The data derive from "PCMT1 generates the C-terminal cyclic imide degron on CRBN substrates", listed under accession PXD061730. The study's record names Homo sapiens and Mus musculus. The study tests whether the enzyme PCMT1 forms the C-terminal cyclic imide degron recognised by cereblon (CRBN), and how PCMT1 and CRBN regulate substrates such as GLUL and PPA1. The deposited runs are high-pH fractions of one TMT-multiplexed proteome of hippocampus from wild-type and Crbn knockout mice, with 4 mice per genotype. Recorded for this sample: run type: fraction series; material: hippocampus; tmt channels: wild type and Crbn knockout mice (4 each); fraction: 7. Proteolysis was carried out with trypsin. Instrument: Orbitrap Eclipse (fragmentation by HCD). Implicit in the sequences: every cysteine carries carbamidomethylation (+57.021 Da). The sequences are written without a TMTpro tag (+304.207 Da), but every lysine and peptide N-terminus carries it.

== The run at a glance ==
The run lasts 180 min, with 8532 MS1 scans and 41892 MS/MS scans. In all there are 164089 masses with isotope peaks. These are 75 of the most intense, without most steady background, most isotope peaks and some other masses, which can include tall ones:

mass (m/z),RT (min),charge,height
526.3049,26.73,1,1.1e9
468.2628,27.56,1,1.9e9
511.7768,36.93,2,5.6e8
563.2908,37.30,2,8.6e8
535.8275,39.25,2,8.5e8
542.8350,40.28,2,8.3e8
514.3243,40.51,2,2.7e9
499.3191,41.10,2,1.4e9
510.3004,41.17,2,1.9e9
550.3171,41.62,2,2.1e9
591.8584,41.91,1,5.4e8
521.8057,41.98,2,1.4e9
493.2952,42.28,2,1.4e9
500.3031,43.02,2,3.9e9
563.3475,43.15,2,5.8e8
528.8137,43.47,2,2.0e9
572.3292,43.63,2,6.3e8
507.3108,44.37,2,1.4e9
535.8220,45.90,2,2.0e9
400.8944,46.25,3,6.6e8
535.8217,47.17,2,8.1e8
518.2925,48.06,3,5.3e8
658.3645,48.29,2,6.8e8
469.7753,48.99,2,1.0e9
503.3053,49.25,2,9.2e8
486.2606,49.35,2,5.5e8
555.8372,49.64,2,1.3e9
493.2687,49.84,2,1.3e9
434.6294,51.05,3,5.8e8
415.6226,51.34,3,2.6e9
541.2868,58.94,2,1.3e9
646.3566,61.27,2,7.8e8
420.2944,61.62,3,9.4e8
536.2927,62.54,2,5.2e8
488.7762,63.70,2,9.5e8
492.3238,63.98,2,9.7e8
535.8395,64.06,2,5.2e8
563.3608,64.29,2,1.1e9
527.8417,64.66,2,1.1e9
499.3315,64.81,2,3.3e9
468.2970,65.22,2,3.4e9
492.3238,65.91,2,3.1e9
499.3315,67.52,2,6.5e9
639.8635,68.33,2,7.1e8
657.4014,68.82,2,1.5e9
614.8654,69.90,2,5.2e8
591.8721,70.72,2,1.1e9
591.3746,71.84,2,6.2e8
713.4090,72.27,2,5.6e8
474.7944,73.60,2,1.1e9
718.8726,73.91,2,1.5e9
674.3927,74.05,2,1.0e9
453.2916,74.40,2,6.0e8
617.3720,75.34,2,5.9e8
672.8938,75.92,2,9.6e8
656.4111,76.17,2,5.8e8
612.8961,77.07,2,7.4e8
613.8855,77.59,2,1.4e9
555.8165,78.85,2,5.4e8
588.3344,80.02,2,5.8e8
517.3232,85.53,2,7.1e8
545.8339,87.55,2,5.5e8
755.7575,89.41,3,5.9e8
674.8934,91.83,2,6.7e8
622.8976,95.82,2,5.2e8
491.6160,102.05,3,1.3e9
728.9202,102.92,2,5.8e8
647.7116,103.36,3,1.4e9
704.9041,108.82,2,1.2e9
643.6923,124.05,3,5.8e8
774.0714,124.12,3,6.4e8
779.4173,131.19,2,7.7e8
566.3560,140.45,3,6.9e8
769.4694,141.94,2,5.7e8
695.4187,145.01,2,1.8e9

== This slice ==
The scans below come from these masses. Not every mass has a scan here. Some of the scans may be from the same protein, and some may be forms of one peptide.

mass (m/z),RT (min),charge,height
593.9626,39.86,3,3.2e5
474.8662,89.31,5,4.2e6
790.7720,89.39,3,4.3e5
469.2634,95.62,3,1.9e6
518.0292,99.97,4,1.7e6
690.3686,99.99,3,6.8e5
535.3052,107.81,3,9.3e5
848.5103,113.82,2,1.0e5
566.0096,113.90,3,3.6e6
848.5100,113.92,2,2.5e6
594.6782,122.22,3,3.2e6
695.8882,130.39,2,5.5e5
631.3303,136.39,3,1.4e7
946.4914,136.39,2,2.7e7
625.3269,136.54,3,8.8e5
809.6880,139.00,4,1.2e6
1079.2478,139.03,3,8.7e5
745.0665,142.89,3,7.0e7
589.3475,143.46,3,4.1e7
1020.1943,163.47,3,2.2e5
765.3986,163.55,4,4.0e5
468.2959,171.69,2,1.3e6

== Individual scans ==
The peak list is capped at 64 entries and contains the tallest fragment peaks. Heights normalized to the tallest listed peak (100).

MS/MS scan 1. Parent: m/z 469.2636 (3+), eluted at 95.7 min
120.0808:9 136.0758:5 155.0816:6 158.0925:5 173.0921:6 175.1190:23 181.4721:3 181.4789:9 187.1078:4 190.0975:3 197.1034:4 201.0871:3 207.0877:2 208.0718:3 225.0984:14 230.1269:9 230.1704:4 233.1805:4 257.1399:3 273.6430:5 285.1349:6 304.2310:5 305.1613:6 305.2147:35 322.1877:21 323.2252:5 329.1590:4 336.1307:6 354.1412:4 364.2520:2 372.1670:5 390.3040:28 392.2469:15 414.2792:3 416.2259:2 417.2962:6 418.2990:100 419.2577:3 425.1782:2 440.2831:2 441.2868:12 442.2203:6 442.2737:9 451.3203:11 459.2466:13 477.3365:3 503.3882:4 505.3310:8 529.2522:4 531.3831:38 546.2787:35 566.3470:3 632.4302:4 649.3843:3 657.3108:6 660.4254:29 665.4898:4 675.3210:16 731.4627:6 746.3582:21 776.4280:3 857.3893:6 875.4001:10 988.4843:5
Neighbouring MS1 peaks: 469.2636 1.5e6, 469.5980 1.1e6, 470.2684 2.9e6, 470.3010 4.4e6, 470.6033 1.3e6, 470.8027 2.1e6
Ranking:
1. LLEAQ[+0.9840]SHFR [0.99]
Fragment assignments: y1 175.12, y2 322.19, y3 459.25, y3++ 230.13, y4 546.28, y4++ 273.64, y5 675.32, y6 746.36, y7 875.40, y8 988.48, b1 418.30, b2 531.38, b3 660.43, b4 731.46, y1-NH3 158.09, y2-NH3 305.16, y3-NH3 442.22, y4-NH3 529.25, y5-H2O 657.31, y5-H2O++ 329.16, y7-H2O 857.39, a1 390.30, a2 503.39, a3 632.43, int(EA-CO) 173.09, int(SH-CO) 197.10, int(EA) 201.09, int(SH-H2O) 207.09, int(SH) 225.10, int(HF-CO) 257.14, int(HF) 285.13, int(Q[+0.9840]SH-H2O) 336.13, int(Q[+0.9840]SH) 354.14, int(SHF) 372.17, int(AQ[+0.9840]SH) 425.18, imm. F 120.08, cleaved tag 305.21

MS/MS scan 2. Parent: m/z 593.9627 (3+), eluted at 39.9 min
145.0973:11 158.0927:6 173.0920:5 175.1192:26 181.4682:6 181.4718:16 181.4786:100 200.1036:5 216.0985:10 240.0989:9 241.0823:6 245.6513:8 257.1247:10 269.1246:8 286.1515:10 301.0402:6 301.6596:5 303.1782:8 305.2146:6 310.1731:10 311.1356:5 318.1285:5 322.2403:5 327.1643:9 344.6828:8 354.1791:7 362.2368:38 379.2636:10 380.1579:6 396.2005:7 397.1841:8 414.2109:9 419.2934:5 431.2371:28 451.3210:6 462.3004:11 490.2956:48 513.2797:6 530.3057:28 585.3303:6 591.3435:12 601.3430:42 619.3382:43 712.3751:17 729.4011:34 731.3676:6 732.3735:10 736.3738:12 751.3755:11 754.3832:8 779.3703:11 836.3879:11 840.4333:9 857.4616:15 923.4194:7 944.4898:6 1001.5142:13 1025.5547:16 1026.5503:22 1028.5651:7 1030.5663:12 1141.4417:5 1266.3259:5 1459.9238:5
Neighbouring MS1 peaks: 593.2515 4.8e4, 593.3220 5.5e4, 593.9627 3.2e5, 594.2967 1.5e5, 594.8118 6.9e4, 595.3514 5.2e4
Ranking:
1. GQECGSQQAVQQR [0.99]
Fragment assignments: y1 175.12, y2 303.18, y3 431.24, y4 530.31, y5 601.34, y6 729.40, y7 857.46, y8 944.49, y9 1001.51, b1 362.24, b2 490.30, b3 619.34, b4 779.37, b5 836.39, b6 923.42, y1-NH3 158.09, y2-NH3 286.15, y3-NH3 414.21, y4-NH3 513.28, y6-NH3 712.38, y7-NH3 840.43, a2 462.30, a3 591.34, a4 751.38, int(QA) 200.10, int(SQ) 216.10, int(QQ) 257.12, cleaved tag 305.21

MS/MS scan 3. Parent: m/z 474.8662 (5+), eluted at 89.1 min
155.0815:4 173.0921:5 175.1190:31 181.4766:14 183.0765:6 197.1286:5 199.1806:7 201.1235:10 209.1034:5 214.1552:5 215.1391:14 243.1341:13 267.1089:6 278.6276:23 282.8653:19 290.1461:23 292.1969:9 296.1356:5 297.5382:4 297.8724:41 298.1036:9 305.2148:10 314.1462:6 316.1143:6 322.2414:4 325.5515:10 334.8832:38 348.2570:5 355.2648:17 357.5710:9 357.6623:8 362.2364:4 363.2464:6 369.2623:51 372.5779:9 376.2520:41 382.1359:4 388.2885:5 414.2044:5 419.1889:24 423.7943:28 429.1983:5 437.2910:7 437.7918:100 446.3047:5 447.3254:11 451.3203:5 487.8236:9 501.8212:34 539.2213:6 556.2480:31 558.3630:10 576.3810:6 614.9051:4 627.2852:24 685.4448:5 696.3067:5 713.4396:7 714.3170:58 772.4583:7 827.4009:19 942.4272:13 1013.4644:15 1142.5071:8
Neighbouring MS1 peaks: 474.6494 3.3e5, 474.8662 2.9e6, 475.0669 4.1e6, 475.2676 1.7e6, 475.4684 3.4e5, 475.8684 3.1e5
Ranking:
1. KHQLLEADISAHEDR [0.99]
Fragment assignments: y1 175.12, y2 290.15, y3 419.19, y4 556.25, y4++ 278.63, y5 627.29, y5++ 314.15, y6 714.32, y6++ 357.66, y7 827.40, y7++ 414.20, y8 942.43, y9 1013.46, y10 1142.51, b1++ 369.26, b2++ 437.79, b2+++ 292.20, b3++ 501.82, b3+++ 334.88, b4++ 558.36, b4+++ 372.58, b5++ 614.91, b8++ 772.46, y4-NH3 539.22, y6-H2O 696.31, int(IS) 201.12, int(AH) 209.10, int(LE-CO) 215.14, int(LE) 243.13, int(HE) 267.11, int(SAH) 296.14, int(EAD-H2O) 298.10, int(EAD) 316.11, int(HED) 382.14, int(LEAD) 429.20, cleaved tag 305.21

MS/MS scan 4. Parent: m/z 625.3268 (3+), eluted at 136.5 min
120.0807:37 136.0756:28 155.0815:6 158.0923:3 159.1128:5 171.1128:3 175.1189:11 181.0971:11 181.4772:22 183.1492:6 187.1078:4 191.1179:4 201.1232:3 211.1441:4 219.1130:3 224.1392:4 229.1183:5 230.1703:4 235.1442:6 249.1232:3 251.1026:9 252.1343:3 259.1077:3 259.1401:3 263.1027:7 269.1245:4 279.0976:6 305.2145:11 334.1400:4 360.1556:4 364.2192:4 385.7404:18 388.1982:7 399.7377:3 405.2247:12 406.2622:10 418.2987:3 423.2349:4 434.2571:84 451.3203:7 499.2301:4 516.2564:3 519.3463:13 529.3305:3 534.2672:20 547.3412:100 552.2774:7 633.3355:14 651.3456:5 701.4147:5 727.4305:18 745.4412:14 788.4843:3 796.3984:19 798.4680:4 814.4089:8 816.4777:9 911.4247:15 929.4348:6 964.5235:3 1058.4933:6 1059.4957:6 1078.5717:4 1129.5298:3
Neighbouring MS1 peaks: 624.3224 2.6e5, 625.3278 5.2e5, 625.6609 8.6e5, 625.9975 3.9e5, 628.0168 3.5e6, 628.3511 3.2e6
Ranking: unidentified

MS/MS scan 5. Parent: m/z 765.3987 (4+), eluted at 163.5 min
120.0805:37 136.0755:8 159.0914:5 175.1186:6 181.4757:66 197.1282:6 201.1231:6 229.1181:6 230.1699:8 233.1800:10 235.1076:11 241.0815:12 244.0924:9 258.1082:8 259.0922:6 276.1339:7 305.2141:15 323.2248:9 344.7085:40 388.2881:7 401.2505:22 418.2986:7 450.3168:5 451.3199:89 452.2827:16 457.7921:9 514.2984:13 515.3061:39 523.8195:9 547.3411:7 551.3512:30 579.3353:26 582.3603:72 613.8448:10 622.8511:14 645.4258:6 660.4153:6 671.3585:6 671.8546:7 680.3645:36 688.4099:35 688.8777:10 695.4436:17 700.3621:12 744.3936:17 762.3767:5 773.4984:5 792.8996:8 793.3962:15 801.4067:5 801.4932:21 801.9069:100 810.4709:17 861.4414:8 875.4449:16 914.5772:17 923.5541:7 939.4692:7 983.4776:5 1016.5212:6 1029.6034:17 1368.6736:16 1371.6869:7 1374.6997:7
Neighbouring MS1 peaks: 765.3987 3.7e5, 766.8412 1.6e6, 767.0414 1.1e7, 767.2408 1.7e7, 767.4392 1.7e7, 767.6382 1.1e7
Ranking:
1. FVHLLDQSDQDFQEELDLMK [0.99]
Fragment assignments: y1 451.32, y2 582.36, y3 695.44, y4 810.47, y5 923.55, b1 452.28, b2 551.35, b3 688.41, b3++ 344.71, b4 801.49, b4++ 401.25, b5 914.58, b5++ 457.79, b6 1029.60, b6++ 515.31, b7++ 579.34, b8++ 622.85, b9++ 680.36, b10++ 744.39, b11++ 801.91, b12++ 875.44, b13++ 939.47, b8-H2O++ 613.84, b9-H2O++ 671.36, b9-NH3++ 671.85, b11-H2O++ 792.90, b11-NH3++ 793.40, a3 660.42, a4 773.50, int(LD-CO) 201.12, int(LD) 229.12, int(EE-H2O) 241.08, int(DQ) 244.09, int(QE) 258.11, int(EE) 259.09, int(FQ) 276.13, imm. F 120.08, cleaved tag 305.21

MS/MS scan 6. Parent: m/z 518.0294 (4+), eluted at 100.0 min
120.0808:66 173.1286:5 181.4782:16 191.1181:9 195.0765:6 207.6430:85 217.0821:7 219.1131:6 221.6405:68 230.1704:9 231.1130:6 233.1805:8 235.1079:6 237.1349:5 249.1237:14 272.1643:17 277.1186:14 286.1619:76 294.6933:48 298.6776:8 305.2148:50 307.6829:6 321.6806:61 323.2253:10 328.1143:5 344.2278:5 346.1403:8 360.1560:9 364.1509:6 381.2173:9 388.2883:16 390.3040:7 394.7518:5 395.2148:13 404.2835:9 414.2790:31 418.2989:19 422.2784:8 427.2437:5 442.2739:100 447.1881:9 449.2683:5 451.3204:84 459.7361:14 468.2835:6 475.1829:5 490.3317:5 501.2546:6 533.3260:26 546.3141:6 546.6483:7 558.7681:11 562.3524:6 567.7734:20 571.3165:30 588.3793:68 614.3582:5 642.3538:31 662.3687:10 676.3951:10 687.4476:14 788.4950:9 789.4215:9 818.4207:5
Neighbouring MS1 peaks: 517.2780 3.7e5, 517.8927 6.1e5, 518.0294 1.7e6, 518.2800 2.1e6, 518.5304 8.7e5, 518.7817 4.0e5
Ranking:
1. HEAFETDFTVHK [0.99]
Fragment assignments: y1 451.32, y2 588.38, y2++ 294.69, y3 687.45, y3++ 344.23, y4 788.50, y4++ 394.75, y5++ 468.28, b1 442.27, b1++ 221.64, b2 571.32, b2++ 286.16, b3 642.35, b3++ 321.68, b4 789.42, b4++ 395.21, b5++ 459.74, b7++ 567.77, b6-H2O++ 501.25, b7-H2O++ 558.77, a1 414.28, a3 614.36, int(AF-CO) 191.12, int(TD) 217.08, int(AF) 219.11, int(FT-H2O) 231.11, int(VH) 237.13, int(FT) 249.12, int(FE) 277.12, int(TDF-H2O) 346.14, int(TDF) 364.15, imm. F 120.08, cleaved tag 305.21

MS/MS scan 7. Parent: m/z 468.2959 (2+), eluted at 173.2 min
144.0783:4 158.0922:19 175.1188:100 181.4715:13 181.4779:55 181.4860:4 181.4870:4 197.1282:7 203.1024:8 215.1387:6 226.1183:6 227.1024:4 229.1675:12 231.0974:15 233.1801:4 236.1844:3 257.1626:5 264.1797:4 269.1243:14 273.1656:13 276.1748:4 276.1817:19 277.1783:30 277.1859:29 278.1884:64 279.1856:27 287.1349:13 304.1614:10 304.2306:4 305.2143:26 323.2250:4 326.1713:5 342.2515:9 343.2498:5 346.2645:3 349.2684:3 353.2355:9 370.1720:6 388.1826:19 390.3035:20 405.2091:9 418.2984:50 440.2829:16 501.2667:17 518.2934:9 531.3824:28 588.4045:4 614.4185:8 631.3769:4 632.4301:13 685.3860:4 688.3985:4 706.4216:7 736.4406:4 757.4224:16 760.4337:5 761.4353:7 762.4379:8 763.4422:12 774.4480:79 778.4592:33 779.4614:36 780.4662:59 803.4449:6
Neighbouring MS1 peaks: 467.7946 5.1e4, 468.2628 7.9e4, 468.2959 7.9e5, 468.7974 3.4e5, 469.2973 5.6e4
Ranking: none found

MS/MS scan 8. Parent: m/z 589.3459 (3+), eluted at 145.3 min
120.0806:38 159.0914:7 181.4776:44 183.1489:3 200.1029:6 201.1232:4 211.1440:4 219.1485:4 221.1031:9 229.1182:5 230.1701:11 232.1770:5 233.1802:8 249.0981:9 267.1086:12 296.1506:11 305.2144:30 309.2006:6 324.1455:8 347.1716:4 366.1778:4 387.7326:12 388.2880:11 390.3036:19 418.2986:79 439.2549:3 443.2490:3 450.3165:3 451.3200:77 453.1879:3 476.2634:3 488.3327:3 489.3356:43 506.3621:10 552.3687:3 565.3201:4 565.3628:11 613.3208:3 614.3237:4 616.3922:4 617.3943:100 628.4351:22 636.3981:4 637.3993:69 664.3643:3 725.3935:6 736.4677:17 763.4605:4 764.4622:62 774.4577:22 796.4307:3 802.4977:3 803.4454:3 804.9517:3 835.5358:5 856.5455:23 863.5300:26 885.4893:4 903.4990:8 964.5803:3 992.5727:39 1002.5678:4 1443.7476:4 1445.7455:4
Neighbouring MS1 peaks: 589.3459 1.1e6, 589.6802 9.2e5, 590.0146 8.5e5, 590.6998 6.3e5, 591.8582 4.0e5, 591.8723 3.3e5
Ranking:
1. LAQFVEHWK [0.99]
Fragment assignments: y1 451.32, y2 637.40, y3 774.46, y3++ 387.73, y4 903.50, y5 1002.57, b1 418.30, b2 489.34, b3 617.39, b4 764.46, b5 863.53, b6 992.57, b7++ 565.32, y4-H2O 885.49, y4-H2O++ 443.25, a1 390.30, a4 736.47, a5 835.54, a6 964.58, int(AQ) 200.10, int(VE-CO) 201.12, int(VE) 229.12, int(EH-H2O) 249.10, int(EH) 267.11, int(HW-CO) 296.15, int(HW) 324.15, int(AQF) 347.17, int(VEH) 366.18, int(EHW) 453.19, imm. F 120.08, imm. W 159.09, cleaved tag 305.21

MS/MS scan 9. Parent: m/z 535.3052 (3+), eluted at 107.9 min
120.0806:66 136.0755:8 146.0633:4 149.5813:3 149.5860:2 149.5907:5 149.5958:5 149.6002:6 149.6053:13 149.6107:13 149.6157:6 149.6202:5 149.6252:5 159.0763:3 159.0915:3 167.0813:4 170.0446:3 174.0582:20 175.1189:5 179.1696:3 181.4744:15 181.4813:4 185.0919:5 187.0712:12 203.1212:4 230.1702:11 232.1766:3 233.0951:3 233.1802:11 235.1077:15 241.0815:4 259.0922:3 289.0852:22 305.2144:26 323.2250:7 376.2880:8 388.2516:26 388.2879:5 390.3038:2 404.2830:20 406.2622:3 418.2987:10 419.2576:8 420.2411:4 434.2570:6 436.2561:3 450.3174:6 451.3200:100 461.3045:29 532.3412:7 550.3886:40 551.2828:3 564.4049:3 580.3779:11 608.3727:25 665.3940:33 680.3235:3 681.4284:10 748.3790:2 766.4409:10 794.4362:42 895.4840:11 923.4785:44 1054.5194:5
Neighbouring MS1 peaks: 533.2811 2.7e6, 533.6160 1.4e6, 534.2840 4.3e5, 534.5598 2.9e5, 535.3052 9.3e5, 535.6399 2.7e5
Ranking:
1. VGFGEEMVK [0.99]
Fragment assignments: y1 451.32, y2 550.39, y3 681.43, b1 404.28, b2 461.30, b3 608.37, b4 665.39, b5 794.44, b6 923.48, b7 1054.52, a1 376.29, a3 580.38, a5 766.44, a6 895.48, int(GE-CO) 159.08, int(GE) 187.07, int(EE-H2O) 241.08, int(EE) 259.09, imm. F 120.08, cleaved tag 305.21

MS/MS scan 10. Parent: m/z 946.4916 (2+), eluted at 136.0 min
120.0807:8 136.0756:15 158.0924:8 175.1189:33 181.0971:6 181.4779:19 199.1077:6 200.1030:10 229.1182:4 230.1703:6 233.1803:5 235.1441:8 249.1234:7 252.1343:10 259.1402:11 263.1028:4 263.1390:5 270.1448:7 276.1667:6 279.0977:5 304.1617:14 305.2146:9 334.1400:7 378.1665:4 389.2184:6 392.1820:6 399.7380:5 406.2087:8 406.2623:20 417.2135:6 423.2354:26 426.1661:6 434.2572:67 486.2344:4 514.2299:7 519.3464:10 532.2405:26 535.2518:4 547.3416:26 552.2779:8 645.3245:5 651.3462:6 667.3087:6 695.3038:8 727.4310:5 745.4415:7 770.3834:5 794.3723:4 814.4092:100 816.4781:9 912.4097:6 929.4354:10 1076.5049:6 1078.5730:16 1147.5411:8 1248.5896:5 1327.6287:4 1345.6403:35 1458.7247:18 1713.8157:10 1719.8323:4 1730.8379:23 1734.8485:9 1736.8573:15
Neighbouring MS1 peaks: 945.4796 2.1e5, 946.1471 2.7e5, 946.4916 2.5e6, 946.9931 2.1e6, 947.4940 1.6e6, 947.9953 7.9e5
Ranking:
1. ELPTAFDYVEFTR [0.99]
Fragment assignments: y1 175.12, y2 276.17, y3 423.24, y4 552.28, y5 651.35, y6 814.41, y7 929.44, y8 1076.50, y9 1147.54, y10 1248.59, y11 1345.64, y12 1458.72, b1 434.26, b2 547.34, b4 745.44, b5 816.48, b7 1078.57, y1-NH3 158.09, y2-NH3 259.14, y3-NH3 406.21, y4-NH3 535.25, y7-NH3 912.41, y11-H2O 1327.63, b4-H2O 727.43, a1 406.26, a2 519.35, int(PT-H2O) 181.10, int(PT) 199.11, int(VE) 229.12, int(YV-CO) 235.14, int(FT) 249.12, int(PTA-H2O) 252.13, int(FD) 263.10, int(YV) 263.14, int(PTA) 270.14, int(DY) 279.10, int(AFD) 334.14, int(DYV) 378.17, int(YVE) 392.18, int(PTAF) 417.21, int(FDY) 426.17, int(PTAFD) 532.24, int(PTAFDY) 695.30, imm. F 120.08, imm. Y 136.08, cleaved tag 305.21

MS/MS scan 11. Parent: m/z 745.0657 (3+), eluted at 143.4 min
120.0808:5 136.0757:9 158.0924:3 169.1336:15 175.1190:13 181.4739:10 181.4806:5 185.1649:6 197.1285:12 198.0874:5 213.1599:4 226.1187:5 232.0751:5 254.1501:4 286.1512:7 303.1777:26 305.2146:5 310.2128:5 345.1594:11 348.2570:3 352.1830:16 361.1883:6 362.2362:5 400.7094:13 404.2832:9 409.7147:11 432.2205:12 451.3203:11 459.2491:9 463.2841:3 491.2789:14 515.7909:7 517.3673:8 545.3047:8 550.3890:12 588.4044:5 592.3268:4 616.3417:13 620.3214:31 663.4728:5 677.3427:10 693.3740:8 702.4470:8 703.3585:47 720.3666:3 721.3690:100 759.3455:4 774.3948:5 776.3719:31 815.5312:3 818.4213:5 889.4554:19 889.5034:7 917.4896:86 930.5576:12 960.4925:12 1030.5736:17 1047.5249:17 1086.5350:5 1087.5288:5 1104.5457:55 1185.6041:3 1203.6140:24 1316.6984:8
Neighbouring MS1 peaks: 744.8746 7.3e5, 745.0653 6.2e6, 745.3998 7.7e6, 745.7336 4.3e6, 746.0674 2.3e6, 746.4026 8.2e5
Ranking:
1. GEETPVIVGSALCALEQR [0.99]
Fragment assignments: y1 175.12, y2 303.18, y3 432.22, y4 545.30, y5 616.34, y6 776.37, y7 889.46, y8 960.49, y9 1047.52, y10 1104.55, y11 1203.61, y12 1316.70, b1 362.24, b2 491.28, b3 620.32, b4 721.37, b5 818.42, b6 917.49, b7 1030.57, y1-NH3 158.09, y2-NH3 286.15, y6-NH3 759.35, y10-H2O 1086.54, y10-NH3 1087.53, y11-H2O 1185.60, b4-H2O 703.36, a2 463.28, a3 592.33, a4 693.37, int(PV-CO) 169.13, int(VI-CO) 185.16, int(PV) 197.13, int(VI) 213.16, int(CA) 232.08, int(PVI) 310.21, int(ALC) 345.16, cleaved tag 305.21

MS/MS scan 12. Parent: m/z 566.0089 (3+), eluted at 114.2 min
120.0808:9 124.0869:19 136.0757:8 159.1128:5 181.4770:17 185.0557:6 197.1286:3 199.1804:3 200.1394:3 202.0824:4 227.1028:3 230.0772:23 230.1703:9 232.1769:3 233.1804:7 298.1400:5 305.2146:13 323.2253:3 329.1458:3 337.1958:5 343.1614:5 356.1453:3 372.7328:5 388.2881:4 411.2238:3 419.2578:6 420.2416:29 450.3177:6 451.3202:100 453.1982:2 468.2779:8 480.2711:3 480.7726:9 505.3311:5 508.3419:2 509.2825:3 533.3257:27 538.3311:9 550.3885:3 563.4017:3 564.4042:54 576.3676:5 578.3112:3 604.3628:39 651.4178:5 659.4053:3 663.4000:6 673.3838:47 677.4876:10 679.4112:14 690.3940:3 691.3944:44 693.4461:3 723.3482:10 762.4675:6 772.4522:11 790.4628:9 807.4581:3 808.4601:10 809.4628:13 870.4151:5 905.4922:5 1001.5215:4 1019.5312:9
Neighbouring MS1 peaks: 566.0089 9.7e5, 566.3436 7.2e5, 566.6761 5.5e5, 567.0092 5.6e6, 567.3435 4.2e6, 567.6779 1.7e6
Ranking:
1. DLASVN[+0.9840]NLLK [0.90]
2. DLASVNN[+0.9840]LLK [0.05]
Fragment assignments for the first candidate: y1 451.32, y2 564.40, y3 677.49, b1 420.24, b2 533.33, b3 604.36, b4 691.39, b5 790.46, b6 905.49, b7 1019.53, b4-H2O 673.38, b5-H2O 772.45, b7-H2O 1001.52, a2 505.33, a3 576.37, a4 663.40, a5 762.47, int(N[+0.9840]N-CO) 202.08, int(N[+0.9840]N) 230.08, int(VN[+0.9840]N) 329.15, int(N[+0.9840]NL) 343.16, cleaved tag 305.21

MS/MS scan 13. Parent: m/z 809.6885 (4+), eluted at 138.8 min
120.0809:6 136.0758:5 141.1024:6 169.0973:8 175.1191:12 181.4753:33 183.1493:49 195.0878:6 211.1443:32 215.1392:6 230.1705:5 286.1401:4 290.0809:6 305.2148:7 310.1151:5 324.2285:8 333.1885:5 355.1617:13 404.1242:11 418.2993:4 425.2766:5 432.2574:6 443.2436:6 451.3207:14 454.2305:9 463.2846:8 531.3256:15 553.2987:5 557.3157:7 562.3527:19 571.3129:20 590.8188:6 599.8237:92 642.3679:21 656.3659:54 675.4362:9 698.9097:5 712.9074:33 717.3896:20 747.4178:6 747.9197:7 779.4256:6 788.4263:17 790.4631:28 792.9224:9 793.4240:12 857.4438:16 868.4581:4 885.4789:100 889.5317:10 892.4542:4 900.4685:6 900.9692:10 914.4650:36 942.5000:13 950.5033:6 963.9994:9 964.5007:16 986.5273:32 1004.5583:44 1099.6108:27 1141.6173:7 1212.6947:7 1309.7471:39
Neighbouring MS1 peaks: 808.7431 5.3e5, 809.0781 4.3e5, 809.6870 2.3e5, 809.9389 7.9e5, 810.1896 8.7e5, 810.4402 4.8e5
Ranking:
1. GTVIDVDHGIICENVPIITPAGEVVASR [0.99]
Fragment assignments: y1 175.12, y3 333.19, y4 432.26, y5 531.33, y7 717.39, y8 788.43, y9 885.48, y9++ 443.24, y10 986.53, y11 1099.61, y12 1212.69, y13 1309.75, b2 463.28, b3 562.35, b4 675.44, b5 790.46, b6 889.53, b7 1004.56, b8 1141.62, b8++ 571.31, b9++ 599.82, b10++ 656.37, b11++ 712.91, b12++ 792.92, b13++ 857.44, b14++ 914.47, b15++ 964.00, y9-NH3 868.46, b9-H2O++ 590.82, int(PA-CO) 141.10, int(PA) 169.10, int(PI-CO) 183.15, int(HG) 195.09, int(PI) 211.14, int(IT) 215.14, int(GEV) 286.14, int(CE) 290.08, int(DHG) 310.12, int(PII) 324.23, int(PAGE) 355.16, int(CEN) 404.12, int(PIIT) 425.28, int(PAGEV) 454.23, int(PAGEVV) 553.30, cleaved tag 305.21, b12++ isotope 793.42, b15++ isotope 964.50

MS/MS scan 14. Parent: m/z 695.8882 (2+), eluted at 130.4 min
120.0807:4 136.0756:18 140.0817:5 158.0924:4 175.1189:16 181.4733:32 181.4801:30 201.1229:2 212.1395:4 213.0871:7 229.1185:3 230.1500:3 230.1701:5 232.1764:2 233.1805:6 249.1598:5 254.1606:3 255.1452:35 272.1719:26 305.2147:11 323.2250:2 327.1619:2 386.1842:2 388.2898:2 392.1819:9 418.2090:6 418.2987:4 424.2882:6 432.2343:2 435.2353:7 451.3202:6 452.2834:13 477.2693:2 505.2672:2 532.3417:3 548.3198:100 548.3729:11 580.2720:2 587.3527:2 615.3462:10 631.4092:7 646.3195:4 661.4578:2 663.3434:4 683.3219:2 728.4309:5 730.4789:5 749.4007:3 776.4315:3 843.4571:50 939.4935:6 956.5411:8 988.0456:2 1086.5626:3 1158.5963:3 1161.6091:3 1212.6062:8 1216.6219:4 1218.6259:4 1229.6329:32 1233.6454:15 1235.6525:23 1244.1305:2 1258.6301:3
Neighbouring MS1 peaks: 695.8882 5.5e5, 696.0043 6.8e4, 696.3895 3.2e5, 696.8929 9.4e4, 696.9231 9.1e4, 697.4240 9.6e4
Ranking:
1. FYLDLYPR [0.99]
Fragment assignments: y1 175.12, y2 272.17, y3 435.24, y4 548.32, y5 663.34, y6 776.43, y7 939.49, b1 452.28, b2 615.35, b3 728.43, b4 843.46, b5 956.54, y1-NH3 158.09, y2-H2O 254.16, y2-NH3 255.15, y3-NH3 418.21, y5-NH3 646.32, a1 424.29, a2 587.35, int(LD-CO) 201.12, int(LD) 229.12, int(YLD) 392.18, int(YLDL) 505.27, imm. F 120.08, imm. Y 136.08, cleaved tag 305.21

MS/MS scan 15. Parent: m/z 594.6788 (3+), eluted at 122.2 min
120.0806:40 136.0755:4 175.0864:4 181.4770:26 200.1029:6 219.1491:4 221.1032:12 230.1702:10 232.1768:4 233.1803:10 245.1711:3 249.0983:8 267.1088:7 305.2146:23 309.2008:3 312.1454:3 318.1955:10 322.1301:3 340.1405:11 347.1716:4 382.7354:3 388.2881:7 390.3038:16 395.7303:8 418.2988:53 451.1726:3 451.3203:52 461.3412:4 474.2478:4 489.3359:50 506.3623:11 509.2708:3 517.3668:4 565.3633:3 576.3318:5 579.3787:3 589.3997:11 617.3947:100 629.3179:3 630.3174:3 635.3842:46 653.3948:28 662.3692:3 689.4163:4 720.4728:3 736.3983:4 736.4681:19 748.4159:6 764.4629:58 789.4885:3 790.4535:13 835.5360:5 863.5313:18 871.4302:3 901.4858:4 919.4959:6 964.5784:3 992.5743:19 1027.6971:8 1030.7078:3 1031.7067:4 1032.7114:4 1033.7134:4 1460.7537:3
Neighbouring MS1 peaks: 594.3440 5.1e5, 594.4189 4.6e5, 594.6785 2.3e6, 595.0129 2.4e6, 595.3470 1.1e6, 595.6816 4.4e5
Compared with scan 8, the neutral mass is about 16.00 Da heavier. Shared peaks include scan 8's b1, b2, b3, b4, b5, b6 and y1. Moved by the same mass, divided by the ion's charge: that scan's y2 to 653.39, y3 to 790.45, y3++ to 395.73, y4 to 919.50.
Ranking:
1. LAQFVEHW[+15.9949]K [0.90]
Fragment assignments: y1 451.32, y2 653.39, y3 790.45, y3++ 395.73, y4 919.50, b1 418.30, b2 489.34, b3 617.39, b4 764.46, b5 863.53, b6 992.57, y2-H2O 635.38, y4-H2O 901.49, a1 390.30, a2 461.34, a3 589.40, a4 736.47, a5 835.54, a6 964.58, int(AQ) 200.10, int(EH-H2O) 249.10, int(EH) 267.11, int(HW[+15.9949]-CO) 312.15, int(HW[+15.9949]) 340.14, int(AQF) 347.17, imm. F 120.08, cleaved tag 305.21

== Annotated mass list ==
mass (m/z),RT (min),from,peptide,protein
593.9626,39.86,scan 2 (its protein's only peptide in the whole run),GQECGSQQAVQQR,Pald1 (rests on one peptide)
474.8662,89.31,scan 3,KHQLLEADISAHEDR,Sptan1
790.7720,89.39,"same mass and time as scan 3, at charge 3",KHQLLEADISAHEDR,Sptan1
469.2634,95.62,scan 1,LLEAQ[+0.9840]SHFR,Sptan1
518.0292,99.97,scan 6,HEAFETDFTVHK,Sptan1
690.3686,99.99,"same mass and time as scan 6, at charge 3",HEAFETDFTVHK,Sptan1
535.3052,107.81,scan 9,VGFGEEMVK,Ptprd
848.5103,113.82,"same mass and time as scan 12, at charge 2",DLASVN[+0.9840]NLLK (site uncertain),Sptan1
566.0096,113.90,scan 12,DLASVN[+0.9840]NLLK (site uncertain),Sptan1
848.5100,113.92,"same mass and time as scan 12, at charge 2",DLASVN[+0.9840]NLLK (site uncertain),Sptan1
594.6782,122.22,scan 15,LAQFVEHW[+15.9949]K,Sptan1
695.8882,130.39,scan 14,FYLDLYPR,Thop1 (or a close relative)
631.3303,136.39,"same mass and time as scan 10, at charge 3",ELPTAFDYVEFTR,Sptan1
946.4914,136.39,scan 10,ELPTAFDYVEFTR,Sptan1
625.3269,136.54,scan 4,not assigned,-
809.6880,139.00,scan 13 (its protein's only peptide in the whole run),GTVIDVDHGIICENVPIITPAGEVVASR,Abcd2 (rests on one peptide)
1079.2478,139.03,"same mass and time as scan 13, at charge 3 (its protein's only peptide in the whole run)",GTVIDVDHGIICENVPIITPAGEVVASR,Abcd2 (rests on one peptide)
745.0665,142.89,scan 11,GEETPVIVGSALCALEQR,Tufm
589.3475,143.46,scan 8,LAQFVEHWK,Sptan1
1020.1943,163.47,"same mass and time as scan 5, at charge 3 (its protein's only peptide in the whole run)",FVHLLDQSDQDFQEELDLMK,Iqgap1 (rests on one peptide)
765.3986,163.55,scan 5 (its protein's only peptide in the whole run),FVHLLDQSDQDFQEELDLMK,Iqgap1 (rests on one peptide)
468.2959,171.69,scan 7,not assigned,-

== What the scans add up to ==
- Scans 1, 3, 6, 8, 10, 12 and 15: 6 peptides of Spectrin alpha chain, non-erythrocytic 1 (Sptan1, P16546). These scans cover residues 1689-1713, 1845-1853, 1912-1923, 2079-2087 and 2455-2467 of its 2472 residues.